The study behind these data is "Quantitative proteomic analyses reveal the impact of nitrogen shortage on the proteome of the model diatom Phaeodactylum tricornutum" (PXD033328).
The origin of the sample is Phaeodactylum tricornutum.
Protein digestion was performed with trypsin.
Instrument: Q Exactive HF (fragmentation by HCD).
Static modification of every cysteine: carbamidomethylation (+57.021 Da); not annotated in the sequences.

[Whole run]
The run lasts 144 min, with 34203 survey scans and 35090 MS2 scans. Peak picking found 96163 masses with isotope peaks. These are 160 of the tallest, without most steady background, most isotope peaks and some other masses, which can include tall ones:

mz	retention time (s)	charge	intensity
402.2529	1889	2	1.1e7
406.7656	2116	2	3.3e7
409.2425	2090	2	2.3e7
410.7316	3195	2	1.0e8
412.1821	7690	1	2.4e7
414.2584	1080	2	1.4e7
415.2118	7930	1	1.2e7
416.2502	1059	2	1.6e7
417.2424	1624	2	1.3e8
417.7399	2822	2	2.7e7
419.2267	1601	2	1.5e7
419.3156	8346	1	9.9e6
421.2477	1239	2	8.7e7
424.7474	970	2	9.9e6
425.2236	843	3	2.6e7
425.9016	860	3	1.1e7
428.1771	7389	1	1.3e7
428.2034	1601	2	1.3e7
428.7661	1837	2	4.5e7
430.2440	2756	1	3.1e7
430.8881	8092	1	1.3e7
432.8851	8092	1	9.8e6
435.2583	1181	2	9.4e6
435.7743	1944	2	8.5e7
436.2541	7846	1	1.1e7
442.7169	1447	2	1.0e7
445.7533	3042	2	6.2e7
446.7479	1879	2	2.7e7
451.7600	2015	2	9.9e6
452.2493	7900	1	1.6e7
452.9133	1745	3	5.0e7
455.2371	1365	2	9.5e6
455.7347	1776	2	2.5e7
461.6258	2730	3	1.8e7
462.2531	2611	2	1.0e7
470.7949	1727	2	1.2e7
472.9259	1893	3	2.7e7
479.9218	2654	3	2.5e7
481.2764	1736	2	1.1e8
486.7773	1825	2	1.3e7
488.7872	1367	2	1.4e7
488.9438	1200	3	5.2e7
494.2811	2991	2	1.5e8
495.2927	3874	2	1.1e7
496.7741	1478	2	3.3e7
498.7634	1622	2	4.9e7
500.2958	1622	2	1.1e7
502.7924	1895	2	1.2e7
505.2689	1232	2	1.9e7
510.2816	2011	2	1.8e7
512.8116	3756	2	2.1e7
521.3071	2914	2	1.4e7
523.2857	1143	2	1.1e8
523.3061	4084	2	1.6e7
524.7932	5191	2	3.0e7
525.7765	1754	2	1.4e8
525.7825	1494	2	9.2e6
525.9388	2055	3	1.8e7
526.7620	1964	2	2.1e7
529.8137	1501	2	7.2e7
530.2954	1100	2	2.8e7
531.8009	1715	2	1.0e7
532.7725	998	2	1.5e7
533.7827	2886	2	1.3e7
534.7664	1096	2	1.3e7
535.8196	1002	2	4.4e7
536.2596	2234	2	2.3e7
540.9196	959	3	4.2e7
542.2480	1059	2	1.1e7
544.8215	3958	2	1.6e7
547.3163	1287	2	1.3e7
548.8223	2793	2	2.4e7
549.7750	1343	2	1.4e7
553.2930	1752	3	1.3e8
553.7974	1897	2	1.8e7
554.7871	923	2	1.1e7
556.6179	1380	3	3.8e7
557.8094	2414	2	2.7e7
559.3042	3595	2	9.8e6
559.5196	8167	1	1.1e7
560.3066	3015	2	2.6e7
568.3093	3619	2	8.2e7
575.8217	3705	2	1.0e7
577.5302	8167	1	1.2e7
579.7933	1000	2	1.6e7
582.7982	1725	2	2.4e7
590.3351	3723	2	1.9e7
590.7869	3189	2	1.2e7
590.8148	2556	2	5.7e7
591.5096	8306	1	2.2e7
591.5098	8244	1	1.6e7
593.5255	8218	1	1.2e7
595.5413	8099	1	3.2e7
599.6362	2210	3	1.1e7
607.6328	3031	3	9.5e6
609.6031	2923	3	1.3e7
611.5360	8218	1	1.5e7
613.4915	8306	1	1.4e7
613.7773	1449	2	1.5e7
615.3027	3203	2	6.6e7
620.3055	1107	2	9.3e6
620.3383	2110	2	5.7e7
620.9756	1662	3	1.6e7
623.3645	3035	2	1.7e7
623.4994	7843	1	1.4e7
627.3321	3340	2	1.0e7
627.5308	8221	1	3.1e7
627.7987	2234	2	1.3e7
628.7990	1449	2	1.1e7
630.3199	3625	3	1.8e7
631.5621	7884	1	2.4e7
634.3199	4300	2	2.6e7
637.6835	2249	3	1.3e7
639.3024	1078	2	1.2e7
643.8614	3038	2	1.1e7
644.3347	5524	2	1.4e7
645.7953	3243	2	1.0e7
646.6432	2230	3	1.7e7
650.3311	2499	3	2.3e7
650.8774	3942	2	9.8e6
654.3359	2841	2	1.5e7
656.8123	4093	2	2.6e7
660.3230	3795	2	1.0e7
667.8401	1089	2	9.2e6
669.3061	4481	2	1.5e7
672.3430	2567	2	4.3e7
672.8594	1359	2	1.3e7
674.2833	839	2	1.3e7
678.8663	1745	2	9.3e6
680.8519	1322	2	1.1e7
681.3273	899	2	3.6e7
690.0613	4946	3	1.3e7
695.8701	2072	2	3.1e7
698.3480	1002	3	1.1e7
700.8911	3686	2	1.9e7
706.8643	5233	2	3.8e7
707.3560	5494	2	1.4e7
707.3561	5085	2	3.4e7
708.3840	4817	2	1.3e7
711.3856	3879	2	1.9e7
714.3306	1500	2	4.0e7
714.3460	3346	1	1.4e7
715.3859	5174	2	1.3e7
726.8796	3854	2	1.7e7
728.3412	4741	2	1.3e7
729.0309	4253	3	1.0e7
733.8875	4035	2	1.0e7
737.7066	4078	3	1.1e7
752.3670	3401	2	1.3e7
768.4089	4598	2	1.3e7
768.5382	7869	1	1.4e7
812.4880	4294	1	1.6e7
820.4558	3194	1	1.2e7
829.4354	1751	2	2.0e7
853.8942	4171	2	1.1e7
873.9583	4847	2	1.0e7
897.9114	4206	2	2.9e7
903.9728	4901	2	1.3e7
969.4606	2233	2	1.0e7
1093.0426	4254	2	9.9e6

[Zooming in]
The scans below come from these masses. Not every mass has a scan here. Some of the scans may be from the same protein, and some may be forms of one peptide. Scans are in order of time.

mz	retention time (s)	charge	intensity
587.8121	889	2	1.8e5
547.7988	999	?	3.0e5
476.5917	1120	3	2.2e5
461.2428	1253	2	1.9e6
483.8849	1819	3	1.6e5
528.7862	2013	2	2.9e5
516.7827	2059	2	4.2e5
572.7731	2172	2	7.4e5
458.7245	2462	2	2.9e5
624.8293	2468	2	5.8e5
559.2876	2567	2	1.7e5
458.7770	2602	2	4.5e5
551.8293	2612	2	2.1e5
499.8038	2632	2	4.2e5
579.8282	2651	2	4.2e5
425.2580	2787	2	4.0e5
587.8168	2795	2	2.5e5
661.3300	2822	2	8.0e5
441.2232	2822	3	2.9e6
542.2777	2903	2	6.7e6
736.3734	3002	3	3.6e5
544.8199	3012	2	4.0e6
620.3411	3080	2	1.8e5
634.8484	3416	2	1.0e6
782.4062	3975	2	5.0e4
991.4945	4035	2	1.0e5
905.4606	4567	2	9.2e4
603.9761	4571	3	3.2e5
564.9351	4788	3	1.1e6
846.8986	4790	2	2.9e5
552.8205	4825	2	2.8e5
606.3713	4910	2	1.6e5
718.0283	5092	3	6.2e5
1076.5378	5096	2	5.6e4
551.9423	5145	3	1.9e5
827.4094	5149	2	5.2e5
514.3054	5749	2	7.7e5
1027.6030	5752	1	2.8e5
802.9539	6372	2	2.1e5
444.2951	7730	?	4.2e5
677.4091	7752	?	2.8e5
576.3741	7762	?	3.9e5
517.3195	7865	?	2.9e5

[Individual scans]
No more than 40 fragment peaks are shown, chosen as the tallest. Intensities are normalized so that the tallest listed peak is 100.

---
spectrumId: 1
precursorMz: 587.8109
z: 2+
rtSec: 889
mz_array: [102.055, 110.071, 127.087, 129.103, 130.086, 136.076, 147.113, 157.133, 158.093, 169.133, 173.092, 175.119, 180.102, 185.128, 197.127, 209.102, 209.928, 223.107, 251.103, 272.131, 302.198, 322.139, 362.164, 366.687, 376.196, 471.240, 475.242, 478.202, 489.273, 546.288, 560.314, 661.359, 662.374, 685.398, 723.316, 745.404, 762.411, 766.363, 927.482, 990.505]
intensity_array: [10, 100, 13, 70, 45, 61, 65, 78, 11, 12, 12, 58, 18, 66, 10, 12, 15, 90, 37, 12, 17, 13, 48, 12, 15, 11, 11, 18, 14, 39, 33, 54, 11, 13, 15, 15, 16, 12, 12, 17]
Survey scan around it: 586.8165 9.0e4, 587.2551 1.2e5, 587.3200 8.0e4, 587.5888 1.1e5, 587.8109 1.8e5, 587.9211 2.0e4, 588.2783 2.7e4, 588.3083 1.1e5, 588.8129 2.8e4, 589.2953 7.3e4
Peak annotations: 175.12 is y1 | 376.20 is y3 | 489.27 is y4 | 560.31 is y5 | 661.36 is y6 | 762.41 is y7 | 990.51 is y9 | 185.13 is b2 | 158.09 is y1-NH3 | 272.13 is y2-NH3 | 157.13 is a2
ID: IANNTTALSNR, 0.99

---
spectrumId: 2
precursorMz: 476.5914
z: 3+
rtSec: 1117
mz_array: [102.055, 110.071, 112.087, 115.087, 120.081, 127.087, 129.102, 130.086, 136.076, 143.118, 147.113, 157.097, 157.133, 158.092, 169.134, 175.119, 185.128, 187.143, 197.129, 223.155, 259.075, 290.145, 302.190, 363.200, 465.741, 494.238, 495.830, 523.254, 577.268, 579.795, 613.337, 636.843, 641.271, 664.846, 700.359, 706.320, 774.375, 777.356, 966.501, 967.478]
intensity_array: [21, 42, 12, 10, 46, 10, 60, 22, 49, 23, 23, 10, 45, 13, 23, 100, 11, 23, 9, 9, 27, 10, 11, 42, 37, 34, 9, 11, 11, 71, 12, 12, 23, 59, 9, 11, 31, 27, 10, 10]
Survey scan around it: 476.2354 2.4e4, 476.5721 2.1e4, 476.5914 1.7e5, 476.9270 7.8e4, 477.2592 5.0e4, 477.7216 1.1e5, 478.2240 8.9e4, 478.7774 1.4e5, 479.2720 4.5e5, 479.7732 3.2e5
Peak annotations: 175.12 is y1 | 363.20 is y3 | 774.38 is y7 | 465.74 is y8 2+ | 523.25 is y9 2+ | 579.80 is y10 2+ | 664.85 is y12 2+ | 157.10 is b2 | 158.09 is y1-NH3 | 129.10 is a2 | 112.09 is imm. R-NH3
ID: VGIIDRPQADSTR, 0.99

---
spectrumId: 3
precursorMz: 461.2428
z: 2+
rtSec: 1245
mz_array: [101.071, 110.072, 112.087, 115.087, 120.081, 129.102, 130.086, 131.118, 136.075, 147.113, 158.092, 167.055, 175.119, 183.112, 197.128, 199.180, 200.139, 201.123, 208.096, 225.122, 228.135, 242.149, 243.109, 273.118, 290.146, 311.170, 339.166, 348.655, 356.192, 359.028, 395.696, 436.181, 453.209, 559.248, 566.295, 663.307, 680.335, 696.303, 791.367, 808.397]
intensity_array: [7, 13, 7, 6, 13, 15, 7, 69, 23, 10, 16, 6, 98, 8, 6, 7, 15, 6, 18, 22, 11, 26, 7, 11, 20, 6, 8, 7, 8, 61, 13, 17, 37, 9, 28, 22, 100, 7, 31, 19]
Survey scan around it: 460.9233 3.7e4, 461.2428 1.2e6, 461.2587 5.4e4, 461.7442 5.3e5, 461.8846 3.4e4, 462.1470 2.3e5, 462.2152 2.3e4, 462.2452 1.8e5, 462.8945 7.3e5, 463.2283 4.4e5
Peak annotations: 175.12 is y1 | 290.15 is y2 | 453.21 is y3 | 566.30 is y4 | 680.34 is y5 | 808.40 is y6 | 242.15 is b2 | 356.19 is b3 | 158.09 is y1-NH3 | 273.12 is y2-NH3 | 436.18 is y3-NH3 | 663.31 is y5-NH3 | 791.37 is y6-NH3 | 395.70 is y6-H2O 2+ | 225.12 is b2-NH3 | 339.17 is b3-NH3 | 200.14 is int NL-CO | 228.14 is int NL | 243.11 is int QN | 101.07 is imm. Q | 112.09 is imm. R-NH3 | 136.08 is imm. Y
ID: LQNLYDR, 0.99

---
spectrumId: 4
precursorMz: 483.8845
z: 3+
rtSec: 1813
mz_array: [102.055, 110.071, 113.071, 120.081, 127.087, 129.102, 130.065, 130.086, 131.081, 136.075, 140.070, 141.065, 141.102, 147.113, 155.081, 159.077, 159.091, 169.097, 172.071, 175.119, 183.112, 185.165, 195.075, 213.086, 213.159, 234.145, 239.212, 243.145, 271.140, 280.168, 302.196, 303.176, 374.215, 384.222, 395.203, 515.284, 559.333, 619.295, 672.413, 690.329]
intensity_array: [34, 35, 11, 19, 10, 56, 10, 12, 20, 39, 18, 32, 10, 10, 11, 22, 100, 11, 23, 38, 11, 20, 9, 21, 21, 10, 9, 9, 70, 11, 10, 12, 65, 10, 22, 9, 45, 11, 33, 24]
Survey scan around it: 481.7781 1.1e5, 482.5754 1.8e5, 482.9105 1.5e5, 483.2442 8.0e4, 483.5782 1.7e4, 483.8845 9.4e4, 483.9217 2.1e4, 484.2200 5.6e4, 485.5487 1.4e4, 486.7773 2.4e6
Peak annotations: 175.12 is y1 | 395.20 is y3 | 619.30 is y5 | 690.33 is y6 | 213.09 is b2-H2O | 102.06 is a1 | 110.07 is imm. H | 136.08 is imm. Y | 159.09 is imm. W
ID: ETDWEVASHGYR, 0.90

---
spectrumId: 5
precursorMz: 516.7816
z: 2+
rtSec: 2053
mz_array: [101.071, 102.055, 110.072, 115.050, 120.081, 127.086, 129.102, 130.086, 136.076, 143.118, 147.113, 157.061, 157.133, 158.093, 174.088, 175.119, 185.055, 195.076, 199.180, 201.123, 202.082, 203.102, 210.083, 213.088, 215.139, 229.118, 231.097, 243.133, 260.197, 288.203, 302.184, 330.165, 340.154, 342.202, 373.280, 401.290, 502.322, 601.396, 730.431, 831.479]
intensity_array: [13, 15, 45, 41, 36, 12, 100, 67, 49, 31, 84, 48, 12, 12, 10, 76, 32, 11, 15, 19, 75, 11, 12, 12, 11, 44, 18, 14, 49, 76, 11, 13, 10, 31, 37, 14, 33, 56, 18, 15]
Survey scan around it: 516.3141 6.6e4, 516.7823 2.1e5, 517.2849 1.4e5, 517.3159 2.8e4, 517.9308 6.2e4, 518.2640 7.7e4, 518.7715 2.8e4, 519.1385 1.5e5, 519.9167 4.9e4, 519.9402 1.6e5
Peak annotations: 147.11 is y1 | 260.20 is y2 | 373.28 is y3 | 502.32 is y4 | 601.40 is y5 | 730.43 is y6 | 831.48 is y7 | 202.08 is b2 | 129.10 is y1-H2O | 130.09 is y1-NH3 | 185.06 is b2-NH3 | 174.09 is a2 | 330.17 is int TEV | 342.20 is int VEL | 102.06 is imm. E
ID: SNTEVELLK, 0.99

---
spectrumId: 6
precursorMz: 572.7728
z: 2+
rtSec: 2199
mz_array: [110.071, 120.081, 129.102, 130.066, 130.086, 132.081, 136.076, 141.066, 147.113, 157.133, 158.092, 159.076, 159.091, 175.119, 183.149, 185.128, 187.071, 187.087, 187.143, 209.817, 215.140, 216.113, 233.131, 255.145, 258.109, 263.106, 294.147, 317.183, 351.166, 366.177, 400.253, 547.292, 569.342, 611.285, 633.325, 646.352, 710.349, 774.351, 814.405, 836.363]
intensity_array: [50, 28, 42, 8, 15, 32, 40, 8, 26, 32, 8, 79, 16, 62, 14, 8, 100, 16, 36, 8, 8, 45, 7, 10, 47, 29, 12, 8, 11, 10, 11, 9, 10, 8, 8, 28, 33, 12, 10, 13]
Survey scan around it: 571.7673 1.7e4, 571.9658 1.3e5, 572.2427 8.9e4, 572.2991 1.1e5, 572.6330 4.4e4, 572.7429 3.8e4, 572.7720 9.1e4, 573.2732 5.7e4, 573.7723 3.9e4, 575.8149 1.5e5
Peak annotations: 147.11 is y1 | 294.15 is y2 | 351.17 is y3 | 611.29 is y5 | 774.35 is y6 | 187.07 is b2 | 258.11 is b3 | 129.10 is y1-H2O | 130.09 is y1-NH3 | 400.25 is y4-CH4SO | 547.29 is y5-CH4SO | 710.35 is y6-CH4SO | 159.08 is a2 | 136.08 is imm. Y
ID: DAALYM(ox)IGM(ox)K, 0.99

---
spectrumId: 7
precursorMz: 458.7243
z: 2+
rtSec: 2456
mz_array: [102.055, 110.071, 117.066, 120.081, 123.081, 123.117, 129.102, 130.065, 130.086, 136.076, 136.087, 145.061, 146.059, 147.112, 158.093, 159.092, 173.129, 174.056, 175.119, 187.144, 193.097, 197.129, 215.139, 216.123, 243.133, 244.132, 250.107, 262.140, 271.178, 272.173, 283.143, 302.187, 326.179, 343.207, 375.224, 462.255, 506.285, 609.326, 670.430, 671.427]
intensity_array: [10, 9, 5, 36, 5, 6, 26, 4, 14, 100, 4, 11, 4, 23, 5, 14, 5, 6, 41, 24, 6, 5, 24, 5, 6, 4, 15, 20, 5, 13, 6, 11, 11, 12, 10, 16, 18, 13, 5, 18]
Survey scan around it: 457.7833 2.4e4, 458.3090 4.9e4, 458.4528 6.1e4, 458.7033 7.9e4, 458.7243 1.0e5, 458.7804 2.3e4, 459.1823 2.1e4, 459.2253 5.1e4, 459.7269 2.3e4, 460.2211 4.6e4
Peak annotations: 147.11 is y1 | 262.14 is y2 | 375.22 is y3 | 462.26 is y4 | 609.33 is y5 | 145.06 is b2 | 129.10 is y1-H2O | 130.09 is y1-NH3 | 244.13 is y2-H2O | 117.07 is a2 | 120.08 is imm. F | 136.08 is imm. Y
ID: SGYFSLDK, 0.99

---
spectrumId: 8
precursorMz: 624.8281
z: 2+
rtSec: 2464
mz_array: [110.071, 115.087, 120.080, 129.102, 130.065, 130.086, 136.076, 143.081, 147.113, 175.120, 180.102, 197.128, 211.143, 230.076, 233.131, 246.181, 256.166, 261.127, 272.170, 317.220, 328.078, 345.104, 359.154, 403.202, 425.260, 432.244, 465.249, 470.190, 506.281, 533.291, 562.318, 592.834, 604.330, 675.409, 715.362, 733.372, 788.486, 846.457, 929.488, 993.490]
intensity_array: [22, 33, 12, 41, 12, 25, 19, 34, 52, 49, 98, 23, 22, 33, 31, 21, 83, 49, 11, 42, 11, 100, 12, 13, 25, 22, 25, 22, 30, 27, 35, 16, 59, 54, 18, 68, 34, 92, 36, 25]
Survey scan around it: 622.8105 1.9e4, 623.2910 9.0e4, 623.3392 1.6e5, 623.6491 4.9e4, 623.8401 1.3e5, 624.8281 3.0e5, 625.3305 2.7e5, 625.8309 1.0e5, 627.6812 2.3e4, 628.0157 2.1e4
Peak annotations: 147.11 is y1 | 246.18 is y2 | 317.22 is y3 | 432.24 is y4 | 533.29 is y5 | 604.33 is y6 | 733.37 is y7 | 846.46 is y8 | 993.49 is y9 | 143.08 is b2 | 256.17 is b3 | 403.20 is b4 | 129.10 is y1-H2O | 130.09 is y1-NH3 | 715.36 is y7-H2O | 929.49 is y9-CH4SO | 115.09 is a2 | 592.83 is precursor-CH4SO 2+ | 233.13 is int LM(ox)-CO | 261.13 is int LM(ox) | 359.15 is int ATDA
ID: AALM(ox)LEATDAVK, 0.99
Further peaks fit a co-eluting peptide: DNDLILHLHR (2+, m/z 623.34): 175.12 is y1 | 230.08 is b2 | 345.10 is b3 | 425.26 is y3 | 562.32 is y4 | 675.41 is y5 | 788.49 is y6

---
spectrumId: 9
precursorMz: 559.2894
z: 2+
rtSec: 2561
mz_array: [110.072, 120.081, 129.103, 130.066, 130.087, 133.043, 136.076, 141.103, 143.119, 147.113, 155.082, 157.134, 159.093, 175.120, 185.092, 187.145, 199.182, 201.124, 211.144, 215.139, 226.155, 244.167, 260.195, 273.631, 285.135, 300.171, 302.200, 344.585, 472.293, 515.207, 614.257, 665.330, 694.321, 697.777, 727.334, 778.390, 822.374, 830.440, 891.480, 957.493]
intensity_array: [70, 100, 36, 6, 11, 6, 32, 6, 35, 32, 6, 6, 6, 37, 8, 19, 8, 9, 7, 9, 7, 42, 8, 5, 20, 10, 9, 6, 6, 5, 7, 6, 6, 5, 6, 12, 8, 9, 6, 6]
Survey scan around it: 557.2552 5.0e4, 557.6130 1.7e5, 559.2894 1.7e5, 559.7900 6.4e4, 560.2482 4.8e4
Peak annotations: 147.11 is y1 | 244.17 is y2 | 285.14 is b2 | 614.26 is b5 | 727.33 is b6 | 129.10 is y1-H2O | 130.09 is y1-NH3 | 226.16 is y2-H2O | 110.07 is imm. H | 120.08 is imm. F
ID: HFEEALFPK, 0.80

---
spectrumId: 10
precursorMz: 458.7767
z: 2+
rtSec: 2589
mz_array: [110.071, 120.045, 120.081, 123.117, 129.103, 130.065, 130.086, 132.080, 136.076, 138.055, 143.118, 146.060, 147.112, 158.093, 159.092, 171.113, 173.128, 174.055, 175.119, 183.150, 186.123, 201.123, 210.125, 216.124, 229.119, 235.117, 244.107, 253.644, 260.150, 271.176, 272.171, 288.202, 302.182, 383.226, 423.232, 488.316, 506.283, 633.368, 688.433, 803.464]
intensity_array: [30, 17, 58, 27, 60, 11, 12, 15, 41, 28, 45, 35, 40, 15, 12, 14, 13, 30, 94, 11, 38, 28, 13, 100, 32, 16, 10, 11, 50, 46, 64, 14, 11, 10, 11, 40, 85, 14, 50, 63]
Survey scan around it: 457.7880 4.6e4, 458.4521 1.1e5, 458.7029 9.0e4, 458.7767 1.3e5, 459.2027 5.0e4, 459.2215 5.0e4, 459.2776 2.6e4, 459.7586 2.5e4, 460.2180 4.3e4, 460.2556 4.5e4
Peak annotations: 175.12 is y1 | 288.20 is y2 | 488.32 is y4 | 688.43 is y6 | 803.46 is y7 | 229.12 is b2 | 158.09 is y1-NH3 | 271.18 is y2-NH3 | 201.12 is a2
ID: IDSITVLR, 0.99

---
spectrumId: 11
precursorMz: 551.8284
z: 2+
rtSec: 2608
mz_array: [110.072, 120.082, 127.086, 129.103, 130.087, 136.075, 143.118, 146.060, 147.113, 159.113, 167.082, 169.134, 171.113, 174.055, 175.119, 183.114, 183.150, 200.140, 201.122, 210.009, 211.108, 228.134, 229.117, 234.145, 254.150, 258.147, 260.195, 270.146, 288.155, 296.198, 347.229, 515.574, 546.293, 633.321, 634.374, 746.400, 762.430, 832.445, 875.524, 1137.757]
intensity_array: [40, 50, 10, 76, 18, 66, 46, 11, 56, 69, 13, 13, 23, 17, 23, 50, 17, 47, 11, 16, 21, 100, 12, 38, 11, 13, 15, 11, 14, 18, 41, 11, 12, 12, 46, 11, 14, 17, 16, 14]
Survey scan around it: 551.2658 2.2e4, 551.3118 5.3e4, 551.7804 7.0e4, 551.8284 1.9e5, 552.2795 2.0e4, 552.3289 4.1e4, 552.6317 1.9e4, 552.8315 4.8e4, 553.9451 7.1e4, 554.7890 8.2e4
Peak annotations: 147.11 is y1 | 234.15 is y2 | 347.23 is y3 | 634.37 is y6 | 762.43 is y7 | 875.52 is y8 | 228.13 is b2 | 129.10 is y1-H2O | 130.09 is y1-NH3 | 211.11 is b2-NH3 | 200.14 is a2 | 270.15 is int STV-H2O | 288.16 is int STV
ID: LNIQSTVLSK, 0.99

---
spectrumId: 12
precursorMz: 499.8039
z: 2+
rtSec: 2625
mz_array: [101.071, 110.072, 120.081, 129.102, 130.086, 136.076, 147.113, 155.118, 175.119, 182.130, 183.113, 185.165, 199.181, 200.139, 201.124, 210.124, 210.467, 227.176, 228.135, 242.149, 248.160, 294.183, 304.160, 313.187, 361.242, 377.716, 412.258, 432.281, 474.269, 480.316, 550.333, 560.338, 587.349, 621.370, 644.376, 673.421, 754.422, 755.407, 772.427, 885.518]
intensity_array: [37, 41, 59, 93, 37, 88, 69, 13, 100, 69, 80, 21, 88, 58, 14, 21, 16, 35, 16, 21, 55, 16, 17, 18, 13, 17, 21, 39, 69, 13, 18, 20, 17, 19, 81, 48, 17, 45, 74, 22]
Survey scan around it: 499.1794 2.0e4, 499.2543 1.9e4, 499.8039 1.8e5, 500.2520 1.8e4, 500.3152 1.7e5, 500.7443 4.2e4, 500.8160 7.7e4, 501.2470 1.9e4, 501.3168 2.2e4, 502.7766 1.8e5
Peak annotations: 175.12 is y1 | 304.16 is y2 | 474.27 is y4 | 587.35 is y5 | 294.18 is y5 2+ | 644.38 is y6 | 772.43 is y7 | 885.52 is y8 | 227.18 is b2 | 412.26 is b4 | 754.42 is y7-H2O | 755.41 is y7-NH3 | 377.72 is y7-H2O 2+ | 199.18 is a2 | 228.14 is int GIG | 101.07 is imm. Q
ID: ILQGIGIER, 0.99

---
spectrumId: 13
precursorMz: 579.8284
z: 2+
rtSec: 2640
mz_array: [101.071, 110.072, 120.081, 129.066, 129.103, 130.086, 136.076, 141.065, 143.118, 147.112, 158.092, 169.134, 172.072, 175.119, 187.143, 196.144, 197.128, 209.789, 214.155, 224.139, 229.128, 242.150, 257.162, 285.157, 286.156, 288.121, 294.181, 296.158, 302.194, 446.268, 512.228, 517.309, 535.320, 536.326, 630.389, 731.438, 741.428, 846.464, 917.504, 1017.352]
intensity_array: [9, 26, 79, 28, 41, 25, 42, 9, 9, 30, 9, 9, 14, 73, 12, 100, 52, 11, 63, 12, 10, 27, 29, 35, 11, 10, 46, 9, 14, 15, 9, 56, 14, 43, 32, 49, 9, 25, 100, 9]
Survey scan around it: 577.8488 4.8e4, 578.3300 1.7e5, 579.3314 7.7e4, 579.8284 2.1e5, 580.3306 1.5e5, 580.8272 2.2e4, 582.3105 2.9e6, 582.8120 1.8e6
Peak annotations: 175.12 is y1 | 446.27 is y4 | 517.31 is y5 | 630.39 is y6 | 731.44 is y7 | 846.46 is y8 | 917.50 is y9 | 242.15 is b2 | 158.09 is y1-NH3 | 229.13 is y2-NH3 | 224.14 is b2-H2O | 296.16 is b3-NH3 | 512.23 is b5-NH3 | 101.07 is a1 | 214.16 is a2 | 288.12 is int ADT
ID: QIADTLATVAR, 0.99

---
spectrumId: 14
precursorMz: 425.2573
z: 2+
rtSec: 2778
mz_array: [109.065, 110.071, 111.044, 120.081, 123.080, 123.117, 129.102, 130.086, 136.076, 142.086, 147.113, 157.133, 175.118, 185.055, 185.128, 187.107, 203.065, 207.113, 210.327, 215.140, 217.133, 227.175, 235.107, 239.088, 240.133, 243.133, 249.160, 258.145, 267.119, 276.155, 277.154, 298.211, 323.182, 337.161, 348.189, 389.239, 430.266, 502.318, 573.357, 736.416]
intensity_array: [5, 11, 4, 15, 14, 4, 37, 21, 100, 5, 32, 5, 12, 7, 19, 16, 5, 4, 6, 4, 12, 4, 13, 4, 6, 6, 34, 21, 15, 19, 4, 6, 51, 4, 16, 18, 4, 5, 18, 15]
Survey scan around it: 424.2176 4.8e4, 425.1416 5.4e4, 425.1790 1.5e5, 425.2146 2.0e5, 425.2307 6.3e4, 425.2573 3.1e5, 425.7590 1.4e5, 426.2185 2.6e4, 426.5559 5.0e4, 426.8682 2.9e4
Peak annotations: 147.11 is y1 | 276.16 is y2 | 389.24 is y3 | 502.32 is y4 | 573.36 is y5 | 736.42 is y6 | 277.15 is b2 | 348.19 is b3 | 129.10 is y1-H2O | 130.09 is y1-NH3 | 258.15 is y2-H2O | 249.16 is a2 | 157.13 is int AL-CO | 185.13 is int AL | 207.11 is int YA-CO | 215.14 is int LE-CO | 227.18 is int LL | 235.11 is int YA | 243.13 is int LE | 298.21 is int ALL | 136.08 is imm. Y
ID: LYALLEK, 0.99

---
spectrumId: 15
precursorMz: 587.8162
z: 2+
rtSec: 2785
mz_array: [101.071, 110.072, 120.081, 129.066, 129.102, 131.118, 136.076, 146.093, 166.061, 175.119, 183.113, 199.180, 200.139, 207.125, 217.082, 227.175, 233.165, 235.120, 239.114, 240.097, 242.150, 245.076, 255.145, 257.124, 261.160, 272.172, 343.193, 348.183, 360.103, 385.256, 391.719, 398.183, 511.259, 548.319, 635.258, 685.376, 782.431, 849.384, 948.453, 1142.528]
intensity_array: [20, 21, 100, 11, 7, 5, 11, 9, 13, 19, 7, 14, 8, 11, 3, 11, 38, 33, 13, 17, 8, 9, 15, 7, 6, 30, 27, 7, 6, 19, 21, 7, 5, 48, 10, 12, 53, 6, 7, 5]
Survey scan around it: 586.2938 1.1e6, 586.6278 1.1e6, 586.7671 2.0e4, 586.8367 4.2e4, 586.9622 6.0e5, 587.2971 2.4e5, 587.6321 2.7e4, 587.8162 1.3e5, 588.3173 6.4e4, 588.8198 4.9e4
Peak annotations: 175.12 is y1 | 635.26 is y5 | 849.38 is y7 | 948.45 is y8 | 227.18 is b2 | 199.18 is a2 | 101.07 is imm. Q
ID: LLVTLGQCDR, 0.90
Further peaks fit a co-eluting peptide: FLQQVDEDPHYIPR (3+, m/z 586.29): 261.16 is b2 | 272.17 is y2 | 385.26 is y3 | 548.32 is y4 | 685.38 is y5 | 782.43 is y6

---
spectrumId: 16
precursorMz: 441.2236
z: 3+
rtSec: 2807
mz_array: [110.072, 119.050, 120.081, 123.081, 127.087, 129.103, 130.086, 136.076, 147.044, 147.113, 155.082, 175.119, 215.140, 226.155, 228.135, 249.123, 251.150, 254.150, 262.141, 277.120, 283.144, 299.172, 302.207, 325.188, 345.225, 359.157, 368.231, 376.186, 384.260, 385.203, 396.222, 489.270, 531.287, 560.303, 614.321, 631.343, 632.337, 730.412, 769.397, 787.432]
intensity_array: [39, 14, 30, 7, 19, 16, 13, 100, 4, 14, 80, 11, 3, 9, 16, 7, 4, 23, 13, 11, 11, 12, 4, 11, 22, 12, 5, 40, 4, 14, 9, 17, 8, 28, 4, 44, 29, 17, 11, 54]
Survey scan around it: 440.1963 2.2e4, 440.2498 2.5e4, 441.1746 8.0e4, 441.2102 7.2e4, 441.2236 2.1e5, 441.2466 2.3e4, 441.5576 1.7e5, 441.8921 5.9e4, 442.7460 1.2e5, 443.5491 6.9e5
Peak annotations: 175.12 is y1 | 345.23 is y3 | 531.29 is y5 | 632.34 is y6 | 769.40 is y7 | 385.20 is y7 2+ | 614.32 is y6-H2O | 283.14 is a2 | 110.07 is imm. H | 120.08 is imm. F | 136.08 is imm. Y
ID: YFEIHTADLGR, 0.99

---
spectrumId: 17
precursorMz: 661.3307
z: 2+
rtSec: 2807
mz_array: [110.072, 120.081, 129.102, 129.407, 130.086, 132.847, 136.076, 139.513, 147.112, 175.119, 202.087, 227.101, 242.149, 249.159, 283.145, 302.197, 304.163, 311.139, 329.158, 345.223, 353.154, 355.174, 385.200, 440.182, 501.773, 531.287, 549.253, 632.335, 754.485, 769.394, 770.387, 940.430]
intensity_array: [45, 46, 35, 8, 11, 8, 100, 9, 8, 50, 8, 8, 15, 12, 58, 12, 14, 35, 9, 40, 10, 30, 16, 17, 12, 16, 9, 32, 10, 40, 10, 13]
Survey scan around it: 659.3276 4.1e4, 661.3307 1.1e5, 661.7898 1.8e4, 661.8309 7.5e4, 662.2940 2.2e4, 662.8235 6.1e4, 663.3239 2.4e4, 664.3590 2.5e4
Same neutral mass as scan 16, in a different charge state and at about the same time. The peaks in common include scan 16's y1, y3, y5, y6, y7 and y7 2+.
Peak annotations: 175.12 is y1 | 345.22 is y3 | 531.29 is y5 | 632.34 is y6 | 769.39 is y7 | 385.20 is y7 2+ | 311.14 is b2 | 440.18 is b3 | 283.15 is a2 | 110.07 is imm. H | 120.08 is imm. F | 136.08 is imm. Y
ID: YFEIHTADLGR, 0.99

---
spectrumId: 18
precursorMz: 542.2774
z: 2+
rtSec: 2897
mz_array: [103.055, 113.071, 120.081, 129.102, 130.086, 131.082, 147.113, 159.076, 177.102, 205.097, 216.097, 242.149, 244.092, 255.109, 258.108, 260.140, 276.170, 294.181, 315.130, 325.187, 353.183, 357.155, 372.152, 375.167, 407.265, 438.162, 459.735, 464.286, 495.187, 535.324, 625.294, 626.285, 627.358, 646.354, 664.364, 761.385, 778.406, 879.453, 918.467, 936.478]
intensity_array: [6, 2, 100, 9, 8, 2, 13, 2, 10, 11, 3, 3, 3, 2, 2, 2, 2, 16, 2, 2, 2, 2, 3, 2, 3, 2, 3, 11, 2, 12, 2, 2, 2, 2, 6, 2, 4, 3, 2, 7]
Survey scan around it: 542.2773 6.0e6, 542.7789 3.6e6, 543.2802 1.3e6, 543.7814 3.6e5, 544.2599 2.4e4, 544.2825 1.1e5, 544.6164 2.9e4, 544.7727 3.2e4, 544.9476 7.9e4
Peak annotations: 147.11 is y1 | 294.18 is y2 | 407.27 is y3 | 464.29 is y4 | 535.32 is y5 | 664.36 is y6 | 778.41 is y7 | 879.45 is y8 | 936.48 is y9 | 205.10 is b2 | 129.10 is y1-H2O | 130.09 is y1-NH3 | 276.17 is y2-H2O | 646.35 is y6-H2O | 761.39 is y7-NH3 | 918.47 is y9-H2O | 459.74 is y9-H2O 2+ | 177.10 is a2 | 131.08 is int GT-CO | 159.08 is int GT | 216.10 is int TN | 242.15 is int AGL | 244.09 is int NE | 258.11 is int EAG | 315.13 is int NEA | 372.15 is int NEAG | 120.08 is imm. F
ID: FGTNEAGLFK, 0.99

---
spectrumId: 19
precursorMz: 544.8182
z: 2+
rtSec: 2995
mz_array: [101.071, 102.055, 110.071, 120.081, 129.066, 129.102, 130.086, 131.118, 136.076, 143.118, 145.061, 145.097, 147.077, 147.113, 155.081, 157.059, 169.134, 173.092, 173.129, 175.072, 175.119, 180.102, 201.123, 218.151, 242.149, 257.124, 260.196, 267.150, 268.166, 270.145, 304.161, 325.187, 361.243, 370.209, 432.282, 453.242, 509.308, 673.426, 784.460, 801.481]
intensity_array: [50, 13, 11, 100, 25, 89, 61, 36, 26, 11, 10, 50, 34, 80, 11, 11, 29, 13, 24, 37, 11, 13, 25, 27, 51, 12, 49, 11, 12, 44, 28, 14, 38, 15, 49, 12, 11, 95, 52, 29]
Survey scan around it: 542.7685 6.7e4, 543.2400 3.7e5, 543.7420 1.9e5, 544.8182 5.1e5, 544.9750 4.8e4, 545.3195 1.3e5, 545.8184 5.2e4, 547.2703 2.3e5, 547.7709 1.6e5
Peak annotations: 147.11 is y1 | 260.20 is y2 | 361.24 is y3 | 432.28 is y4 | 673.43 is y7 | 801.48 is y8 | 175.07 is b2 | 129.10 is y1-H2O | 130.09 is y1-NH3 | 784.46 is y8-NH3 | 157.06 is b2-H2O | 270.15 is b3-H2O | 147.08 is a2 | 129.07 is int GA | 145.10 is int AT-CO | 155.08 is int AT-H2O | 173.09 is int AT | 173.13 is int SL-CO | 201.12 is int SL | 242.15 is int LQ | 257.12 is int QGA | 370.21 is int LQGA | 101.07 is imm. Q
ID: SSLQGAIATLK, 0.99

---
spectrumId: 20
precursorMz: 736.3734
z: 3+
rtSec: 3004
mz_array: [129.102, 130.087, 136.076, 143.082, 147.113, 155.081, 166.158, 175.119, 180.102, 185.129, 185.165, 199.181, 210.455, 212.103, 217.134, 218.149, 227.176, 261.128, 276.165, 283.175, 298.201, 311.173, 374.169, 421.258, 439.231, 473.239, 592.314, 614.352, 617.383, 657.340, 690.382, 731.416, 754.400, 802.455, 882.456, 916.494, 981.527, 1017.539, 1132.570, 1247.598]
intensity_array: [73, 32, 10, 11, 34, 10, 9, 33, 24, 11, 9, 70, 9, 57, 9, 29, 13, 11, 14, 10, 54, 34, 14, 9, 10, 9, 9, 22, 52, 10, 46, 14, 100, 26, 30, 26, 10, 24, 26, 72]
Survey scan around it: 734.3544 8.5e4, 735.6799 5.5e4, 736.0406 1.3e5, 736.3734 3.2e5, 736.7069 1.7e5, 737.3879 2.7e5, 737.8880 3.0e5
Peak annotations: 147.11 is y1 | 218.15 is y2 | 690.38 is y6 | 143.08 is b2 | 129.10 is y1-H2O | 130.09 is y1-NH3
ID: AAIEQSEKDEWTKPFEVAK via the M+1 peak, 0.60

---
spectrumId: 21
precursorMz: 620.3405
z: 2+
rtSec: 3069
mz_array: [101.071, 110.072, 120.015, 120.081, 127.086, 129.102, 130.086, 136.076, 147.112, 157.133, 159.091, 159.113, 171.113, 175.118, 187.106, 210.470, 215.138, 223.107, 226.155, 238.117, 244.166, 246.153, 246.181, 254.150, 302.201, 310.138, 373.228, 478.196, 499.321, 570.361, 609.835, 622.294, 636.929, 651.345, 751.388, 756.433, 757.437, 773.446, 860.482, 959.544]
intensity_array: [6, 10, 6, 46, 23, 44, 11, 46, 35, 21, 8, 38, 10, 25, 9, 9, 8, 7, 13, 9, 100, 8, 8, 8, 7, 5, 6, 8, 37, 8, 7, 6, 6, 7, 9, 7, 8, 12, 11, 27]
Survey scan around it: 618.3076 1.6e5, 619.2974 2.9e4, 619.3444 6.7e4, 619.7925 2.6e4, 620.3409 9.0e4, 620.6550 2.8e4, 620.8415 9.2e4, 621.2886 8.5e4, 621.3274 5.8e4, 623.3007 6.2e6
Peak annotations: 147.11 is y1 | 246.18 is y2 | 499.32 is y5 | 570.36 is y6 | 756.43 is y7 | 254.15 is b3 | 130.09 is y1-NH3 | 129.10 is a2 | 226.16 is a3 | 159.09 is imm. W
ID: VGPTEWAPGVVK, 0.99

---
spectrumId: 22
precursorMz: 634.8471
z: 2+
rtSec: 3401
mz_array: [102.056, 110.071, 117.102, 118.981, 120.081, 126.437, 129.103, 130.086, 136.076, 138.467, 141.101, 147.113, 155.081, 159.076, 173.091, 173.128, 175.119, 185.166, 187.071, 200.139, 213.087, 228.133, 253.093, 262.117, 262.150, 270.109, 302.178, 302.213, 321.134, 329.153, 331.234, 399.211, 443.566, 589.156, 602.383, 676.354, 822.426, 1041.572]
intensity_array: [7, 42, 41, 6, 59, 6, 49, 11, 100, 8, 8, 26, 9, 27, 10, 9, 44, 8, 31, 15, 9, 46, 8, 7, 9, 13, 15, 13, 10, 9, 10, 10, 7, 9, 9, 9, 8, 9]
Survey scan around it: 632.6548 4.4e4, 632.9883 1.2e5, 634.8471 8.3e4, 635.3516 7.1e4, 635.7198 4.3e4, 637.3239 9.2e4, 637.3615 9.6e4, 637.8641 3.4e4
Peak annotations: 147.11 is y1 | 331.23 is y3 | 602.38 is y6 | 1041.57 is y9 | 228.13 is b2 | 129.10 is y1-H2O | 130.09 is y1-NH3 | 200.14 is a2 | 102.06 is imm. E | 120.08 is imm. F | 136.08 is imm. Y
ID: VQFYEGTIIAK, 0.90

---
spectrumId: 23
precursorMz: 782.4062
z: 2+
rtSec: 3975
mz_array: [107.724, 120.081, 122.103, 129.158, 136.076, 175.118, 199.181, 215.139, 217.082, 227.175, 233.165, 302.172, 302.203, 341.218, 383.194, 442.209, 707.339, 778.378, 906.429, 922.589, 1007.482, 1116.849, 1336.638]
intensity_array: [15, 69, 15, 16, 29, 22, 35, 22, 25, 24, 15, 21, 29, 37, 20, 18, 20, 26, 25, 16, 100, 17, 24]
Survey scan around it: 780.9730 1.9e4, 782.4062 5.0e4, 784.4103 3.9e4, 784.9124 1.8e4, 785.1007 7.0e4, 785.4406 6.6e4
Peak annotations: 175.12 is y1 | 707.34 is y6 | 778.38 is y7 | 906.43 is y9 | 1007.48 is y10 | 1336.64 is y13 | 227.18 is b2 | 199.18 is a2 | 215.14 is int IT | 217.08 is int SE | 120.08 is imm. F
ID: LLSEITGAAAFEGQR via the M+1 peak, 0.85

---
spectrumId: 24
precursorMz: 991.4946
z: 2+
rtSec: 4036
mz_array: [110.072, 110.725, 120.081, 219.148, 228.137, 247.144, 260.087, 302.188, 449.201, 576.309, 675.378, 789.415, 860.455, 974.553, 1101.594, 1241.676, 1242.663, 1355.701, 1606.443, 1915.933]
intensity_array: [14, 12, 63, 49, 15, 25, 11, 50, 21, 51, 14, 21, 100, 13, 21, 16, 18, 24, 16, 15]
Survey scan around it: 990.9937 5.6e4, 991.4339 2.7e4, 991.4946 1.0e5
Peak annotations: 576.31 is y5 | 675.38 is y6 | 789.42 is y7 | 860.46 is y8 | 1101.59 is y10 | 247.14 is b2 | 449.20 is b4 | 1355.70 is y13-CH4SO | 219.15 is a2 | 120.08 is imm. F
ID: FVSDINGM(ox)QIANVSNSLR via the M+1 peak, 0.90

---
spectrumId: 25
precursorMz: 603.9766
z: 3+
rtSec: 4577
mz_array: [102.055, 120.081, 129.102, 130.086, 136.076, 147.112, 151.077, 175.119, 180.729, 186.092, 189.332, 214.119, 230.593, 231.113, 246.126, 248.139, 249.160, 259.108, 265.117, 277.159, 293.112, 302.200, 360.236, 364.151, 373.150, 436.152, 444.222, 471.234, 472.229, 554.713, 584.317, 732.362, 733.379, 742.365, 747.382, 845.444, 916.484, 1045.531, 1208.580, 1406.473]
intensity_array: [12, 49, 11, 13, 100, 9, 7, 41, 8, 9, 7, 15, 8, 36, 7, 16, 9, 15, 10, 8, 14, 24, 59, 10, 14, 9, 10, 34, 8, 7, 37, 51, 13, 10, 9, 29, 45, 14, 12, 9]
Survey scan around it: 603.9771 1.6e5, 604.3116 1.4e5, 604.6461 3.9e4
Peak annotations: 175.12 is y1 | 360.24 is y3 | 732.36 is y6 | 845.44 is y7 | 916.48 is y8 | 1045.53 is y9 | 1208.58 is y10 | 259.11 is b2-NH3 | 373.15 is b4-NH3 | 471.23 is b5-H2O | 584.32 is b6-H2O | 747.38 is b7-H2O | 248.14 is a2 | 214.12 is int GGV | 265.12 is int YE-CO | 293.11 is int YE | 364.15 is int YEA | 102.06 is imm. E | 120.08 is imm. F | 136.08 is imm. Y
ID: QFGGVIYEALEQDGKR, 0.90

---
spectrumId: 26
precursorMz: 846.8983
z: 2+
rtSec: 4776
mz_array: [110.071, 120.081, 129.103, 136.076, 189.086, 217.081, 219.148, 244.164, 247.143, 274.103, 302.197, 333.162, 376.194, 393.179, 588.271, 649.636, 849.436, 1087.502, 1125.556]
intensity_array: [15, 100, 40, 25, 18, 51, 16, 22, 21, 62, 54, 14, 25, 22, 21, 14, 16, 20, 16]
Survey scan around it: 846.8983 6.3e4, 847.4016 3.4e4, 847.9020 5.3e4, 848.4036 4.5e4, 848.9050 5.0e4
Peak annotations: 244.16 is y2 | 849.44 is y8 | 1125.56 is y10 | 217.08 is b2 | 274.10 is b3 | 129.10 is y1-H2O | 189.09 is a2 | 120.08 is imm. F
ID: SEGFFFEFDASGKPK, 0.90

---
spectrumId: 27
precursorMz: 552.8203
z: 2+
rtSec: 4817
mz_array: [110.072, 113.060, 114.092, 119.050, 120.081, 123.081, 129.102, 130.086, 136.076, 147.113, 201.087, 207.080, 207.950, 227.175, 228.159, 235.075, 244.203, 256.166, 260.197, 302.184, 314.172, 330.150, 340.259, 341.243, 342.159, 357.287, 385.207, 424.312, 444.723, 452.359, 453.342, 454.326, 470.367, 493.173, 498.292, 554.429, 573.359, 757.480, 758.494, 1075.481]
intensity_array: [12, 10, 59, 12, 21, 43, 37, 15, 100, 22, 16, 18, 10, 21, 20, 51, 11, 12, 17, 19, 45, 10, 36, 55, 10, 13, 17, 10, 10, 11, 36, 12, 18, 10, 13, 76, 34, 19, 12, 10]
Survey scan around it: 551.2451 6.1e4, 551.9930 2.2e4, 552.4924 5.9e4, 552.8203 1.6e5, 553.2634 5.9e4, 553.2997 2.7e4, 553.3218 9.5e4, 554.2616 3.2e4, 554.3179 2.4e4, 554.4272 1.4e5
Peak annotations: 147.11 is y1 | 260.20 is y2 | 573.36 is y5 | 757.48 is y7 | 235.08 is b2 | 129.10 is y1-H2O | 130.09 is y1-NH3 | 330.15 is b3-H2O | 207.08 is a2
ID: M(ox)SLAIAEILK, 0.99

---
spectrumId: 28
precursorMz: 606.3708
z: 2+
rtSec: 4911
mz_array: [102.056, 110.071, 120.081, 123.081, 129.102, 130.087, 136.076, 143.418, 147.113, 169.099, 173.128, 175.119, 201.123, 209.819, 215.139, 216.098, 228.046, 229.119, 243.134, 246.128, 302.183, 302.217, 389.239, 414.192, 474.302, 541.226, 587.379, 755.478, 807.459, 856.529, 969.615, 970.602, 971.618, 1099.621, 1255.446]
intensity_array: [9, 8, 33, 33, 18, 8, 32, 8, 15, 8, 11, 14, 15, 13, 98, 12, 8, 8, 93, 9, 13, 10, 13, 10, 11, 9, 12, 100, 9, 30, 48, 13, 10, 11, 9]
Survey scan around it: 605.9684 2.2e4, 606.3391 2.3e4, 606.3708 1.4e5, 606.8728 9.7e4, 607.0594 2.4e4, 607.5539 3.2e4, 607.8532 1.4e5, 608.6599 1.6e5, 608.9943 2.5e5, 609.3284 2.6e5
Peak annotations: 175.12 is y1 | 474.30 is y4 | 587.38 is y5 | 755.48 is y7 | 856.53 is y8 | 969.62 is y9 | 243.13 is b2 | 215.14 is a2 | 169.10 is int PA | 173.13 is int LS-CO | 201.12 is int LS | 102.06 is imm. E
ID: IEITPALVLSR, 0.99

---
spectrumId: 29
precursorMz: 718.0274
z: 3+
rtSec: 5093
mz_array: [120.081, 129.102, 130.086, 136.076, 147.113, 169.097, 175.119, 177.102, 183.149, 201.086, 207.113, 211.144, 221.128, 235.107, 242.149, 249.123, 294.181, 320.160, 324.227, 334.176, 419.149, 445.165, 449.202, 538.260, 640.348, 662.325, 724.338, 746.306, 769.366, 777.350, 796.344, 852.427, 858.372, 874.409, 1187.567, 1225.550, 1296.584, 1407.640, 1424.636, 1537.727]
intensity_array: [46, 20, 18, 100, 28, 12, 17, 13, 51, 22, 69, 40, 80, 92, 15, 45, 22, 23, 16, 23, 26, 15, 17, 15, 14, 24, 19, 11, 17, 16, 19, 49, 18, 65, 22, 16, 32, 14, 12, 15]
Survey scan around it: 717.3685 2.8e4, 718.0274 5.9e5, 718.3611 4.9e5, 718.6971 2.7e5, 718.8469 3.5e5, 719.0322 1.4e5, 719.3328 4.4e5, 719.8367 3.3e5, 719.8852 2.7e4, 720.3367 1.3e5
Peak annotations: 175.12 is y1 | 538.26 is y4 | 724.34 is y5 | 852.43 is y6 | 1225.55 is y9 | 1296.58 is y10 | 1424.64 is y11 | 1537.73 is y12 | 769.37 is y12 2+ | 235.11 is b2 | 334.18 is b3 | 207.11 is a2 | 169.10 is int AP | 183.15 is int PI-CO | 201.09 is int AE | 211.14 is int PI | 242.15 is int LQ | 324.23 is int PIL | 136.08 is imm. Y
ID: YAVAPILQAEEDKWYAER, 0.99

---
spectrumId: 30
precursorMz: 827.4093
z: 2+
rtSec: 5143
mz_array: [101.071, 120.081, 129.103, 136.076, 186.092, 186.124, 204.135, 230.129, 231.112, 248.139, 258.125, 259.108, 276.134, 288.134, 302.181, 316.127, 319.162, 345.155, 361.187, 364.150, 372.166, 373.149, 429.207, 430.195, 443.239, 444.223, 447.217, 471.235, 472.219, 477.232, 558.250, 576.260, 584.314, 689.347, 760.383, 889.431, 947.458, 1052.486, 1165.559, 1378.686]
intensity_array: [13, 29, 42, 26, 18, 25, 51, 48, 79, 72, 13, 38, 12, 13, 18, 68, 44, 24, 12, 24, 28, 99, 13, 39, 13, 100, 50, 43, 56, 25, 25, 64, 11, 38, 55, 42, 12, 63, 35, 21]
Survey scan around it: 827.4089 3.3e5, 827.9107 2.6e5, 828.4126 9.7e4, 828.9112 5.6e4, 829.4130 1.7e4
Compared with scan 25, this peptide measures about 156.10 Da lighter. Shifted by that mass: that scan's y3 to 204.14 (y2 here), y6 to 576.26 (y5 here), y7 to 689.35 (y6 here), y8 to 760.38 (y7 here), y9 to 889.43 (y8 here).
Peak annotations: 204.14 is y2 | 319.16 is y3 | 447.22 is y4 | 576.26 is y5 | 689.35 is y6 | 760.38 is y7 | 889.43 is y8 | 1052.49 is y9 | 1165.56 is y10 | 1378.69 is y13 | 276.13 is b2 | 129.10 is y1-H2O | 186.12 is y2-H2O | 429.21 is y4-H2O | 430.20 is y4-NH3 | 558.25 is y5-H2O | 258.13 is b2-H2O | 259.11 is b2-NH3 | 316.13 is b3-NH3 | 372.17 is b4-H2O | 373.15 is b4-NH3 | 471.24 is b5-H2O | 472.22 is b5-NH3 | 584.31 is b6-H2O | 947.46 is b9-H2O | 101.07 is a1 | 248.14 is a2 | 361.19 is int FGGV | 364.15 is int YEA | 477.23 is int IYEA | 120.08 is imm. F | 136.08 is imm. Y
ID: QFGGVIYEALEQDGK, 0.99

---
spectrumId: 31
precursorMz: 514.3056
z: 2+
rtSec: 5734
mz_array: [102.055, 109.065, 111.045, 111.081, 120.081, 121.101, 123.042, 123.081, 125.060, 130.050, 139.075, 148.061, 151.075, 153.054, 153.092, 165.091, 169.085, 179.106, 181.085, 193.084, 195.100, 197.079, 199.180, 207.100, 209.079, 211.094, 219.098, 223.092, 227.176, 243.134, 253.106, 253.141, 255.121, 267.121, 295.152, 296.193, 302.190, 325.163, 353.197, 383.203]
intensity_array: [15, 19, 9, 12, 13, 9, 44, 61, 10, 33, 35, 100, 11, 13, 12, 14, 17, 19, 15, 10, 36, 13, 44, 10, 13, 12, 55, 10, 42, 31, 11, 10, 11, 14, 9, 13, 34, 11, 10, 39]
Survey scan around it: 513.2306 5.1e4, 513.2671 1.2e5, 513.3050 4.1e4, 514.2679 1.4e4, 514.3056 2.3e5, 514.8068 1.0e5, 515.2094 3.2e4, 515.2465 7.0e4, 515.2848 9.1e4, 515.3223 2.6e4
Peak annotations: 148.06 is y1 | 219.10 is y2 | 227.18 is b2 | 130.05 is y1-H2O | 199.18 is a2 | 102.06 is imm. E
ID: ILLEVLGAAE, 0.90

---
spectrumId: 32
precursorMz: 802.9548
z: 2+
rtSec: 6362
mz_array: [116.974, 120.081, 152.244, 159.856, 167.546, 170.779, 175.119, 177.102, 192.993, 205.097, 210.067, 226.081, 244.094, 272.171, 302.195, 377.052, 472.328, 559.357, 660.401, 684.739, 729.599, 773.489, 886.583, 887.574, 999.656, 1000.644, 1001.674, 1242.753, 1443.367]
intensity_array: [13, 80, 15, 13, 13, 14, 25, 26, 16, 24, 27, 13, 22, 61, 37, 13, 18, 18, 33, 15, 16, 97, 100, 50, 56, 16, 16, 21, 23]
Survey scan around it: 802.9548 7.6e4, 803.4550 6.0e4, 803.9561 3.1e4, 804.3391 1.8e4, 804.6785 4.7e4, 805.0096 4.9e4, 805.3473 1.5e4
Peak annotations: 175.12 is y1 | 472.33 is y4 | 559.36 is y5 | 660.40 is y6 | 773.49 is y7 | 886.58 is y8 | 999.66 is y9 | 1242.75 is y11 | 205.10 is b2 | 177.10 is a2 | 226.08 is int NE-H2O | 244.09 is int NE | 120.08 is imm. F
ID: GFGTNELLLTSALIR, 0.99

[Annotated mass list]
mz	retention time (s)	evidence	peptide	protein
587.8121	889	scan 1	IANNTTALSNR	Uncharacterized protein (B7FWU2)
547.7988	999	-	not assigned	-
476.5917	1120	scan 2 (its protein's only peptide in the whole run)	VGIIDRPQADSTR	indole-3-glycerol-phosphate synthase (B7G698) (rests on one peptide)
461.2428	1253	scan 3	LQNLYDR	40S ribosomal protein S6 (B5Y4X4)
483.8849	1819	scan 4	ETDWEVASHGYR	NodB homology domain-containing protein (B7GAC5)
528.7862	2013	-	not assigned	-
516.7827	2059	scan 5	SNTEVELLK	Annexin (B5Y5D4)
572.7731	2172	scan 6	DAALYM(ox)IGM(ox)K	Annexin (B5Y5D4)
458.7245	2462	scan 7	SGYFSLDK	glutamine--tRNA ligase (B7GE88)
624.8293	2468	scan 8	AALM(ox)LEATDAVK	ATP synthase subunit b (B5Y4I1)
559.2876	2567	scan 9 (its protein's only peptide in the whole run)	HFEEALFPK (uncertain)	Mitochondrial carrier protein (B7G1V3), if the peptide is right (rests on one peptide)
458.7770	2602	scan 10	IDSITVLR	rpl19
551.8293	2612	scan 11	LNIQSTVLSK	glutamine--tRNA ligase (B7GE88)
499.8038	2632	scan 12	ILQGIGIER	rpl19
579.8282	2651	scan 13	QIADTLATVAR	MPN domain-containing protein (A0A8J9TEL0)
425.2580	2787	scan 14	LYALLEK	MPN domain-containing protein (A0A8J9TEL0)
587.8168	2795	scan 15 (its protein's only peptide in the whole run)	LLVTLGQCDR	J domain-containing protein (A0A8J9SIL8) (rests on one peptide)
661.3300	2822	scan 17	YFEIHTADLGR	Annexin (B5Y5D4)
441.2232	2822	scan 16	YFEIHTADLGR	Annexin (B5Y5D4)
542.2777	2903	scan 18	FGTNEAGLFK	Annexin (B5Y5D4)
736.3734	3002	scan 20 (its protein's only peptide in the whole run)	AAIEQSEKDEWTKPFEVAK via the M+1 peak (uncertain)	NADH dehydrogenase [ubiquinone] 1 alpha subcomplex subunit 12 (A0A8J9TNG8), if the peptide is right (rests on one peptide)
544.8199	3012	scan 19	SSLQGAIATLK	ATP synthase subunit b (B5Y4I1)
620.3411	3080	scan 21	VGPTEWAPGVVK	Uncharacterized protein (B7FWU2)
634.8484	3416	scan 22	VQFYEGTIIAK	rpl19
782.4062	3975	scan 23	LLSEITGAAAFEGQR via the M+1 peak	NodB homology domain-containing protein (B7GAC5)
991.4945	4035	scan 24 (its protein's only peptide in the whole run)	FVSDINGM(ox)QIANVSNSLR via the M+1 peak	RRM domain-containing protein (B7G4Q6) (rests on one peptide)
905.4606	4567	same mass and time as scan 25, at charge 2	QFGGVIYEALEQDGKR	ATP synthase subunit b (B5Y4I1)
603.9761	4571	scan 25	QFGGVIYEALEQDGKR	ATP synthase subunit b (B5Y4I1)
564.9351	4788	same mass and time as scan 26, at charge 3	SEGFFFEFDASGKPK	ATP synthase subunit b (B5Y4I1)
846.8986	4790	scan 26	SEGFFFEFDASGKPK	ATP synthase subunit b (B5Y4I1)
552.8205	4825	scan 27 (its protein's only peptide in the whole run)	M(ox)SLAIAEILK	rps8 (rests on one peptide)
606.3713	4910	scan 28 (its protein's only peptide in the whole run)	IEITPALVLSR	SET domain-containing protein (B7FWF2) (rests on one peptide)
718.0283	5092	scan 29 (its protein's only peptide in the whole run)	YAVAPILQAEEDKWYAER	NADH dehydrogenase [ubiquinone] 1 alpha subcomplex subunit 13 (A0A8J9TBT7) (rests on one peptide)
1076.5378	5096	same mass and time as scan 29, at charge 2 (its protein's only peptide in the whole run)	YAVAPILQAEEDKWYAER	NADH dehydrogenase [ubiquinone] 1 alpha subcomplex subunit 13 (A0A8J9TBT7) (rests on one peptide)
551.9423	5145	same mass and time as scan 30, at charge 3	QFGGVIYEALEQDGK	ATP synthase subunit b (B5Y4I1)
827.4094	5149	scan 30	QFGGVIYEALEQDGK	ATP synthase subunit b (B5Y4I1)
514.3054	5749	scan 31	ILLEVLGAAE	Annexin (B5Y5D4)
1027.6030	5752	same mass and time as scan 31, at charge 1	ILLEVLGAAE	Annexin (B5Y5D4)
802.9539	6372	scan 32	GFGTNELLLTSALIR	Annexin (B5Y5D4)
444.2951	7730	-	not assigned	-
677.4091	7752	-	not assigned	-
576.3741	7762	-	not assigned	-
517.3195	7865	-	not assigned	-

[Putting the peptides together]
- Scans 1 and 21: 2 peptides of Uncharacterized protein (PHATRDRAFT_45205, B7FWU2). These scans cover residues 126-137 and 185-195 of its 202 residues.
- Scans 4 and 23: 2 peptides of NodB homology domain-containing protein (PHATRDRAFT_40052, B7GAC5). These scans cover residues 68-82 and 133-144 of its 377 residues.
- Scans 5, 6, 16, 17, 18, 31 and 32: 6 peptides of Annexin (PHATR_44109, B5Y5D4). These scans cover residues 126-134, 137-147, 198-207, 246-255, 272-286 and 321-330 of its 330 residues.
- Scans 7 and 11: 2 peptides of glutamine--tRNA ligase (PHATRDRAFT_16963, B7GE88). These scans cover residues 249-258 and 540-547 of its 568 residues.
- Scans 8, 19, 25, 26 and 30: 5 peptides of ATP synthase subunit b (PHATR_43841, B5Y4I1). These scans cover residues 177-192, 275-286, 298-308 and 356-370 of its 373 residues.
- Scans 10, 12 and 22: 3 peptides of Large ribosomal subunit protein bL19c (rpl19, A0T0C7). These scans cover residues 45-55, 69-77 and 86-93 of its 120 residues.
- Scans 13 and 14: 2 peptides of MPN domain-containing protein (PTTT1_LOCUS51676, A0A8J9TEL0). These scans cover residues 199-205 and 227-237 of its 280 residues.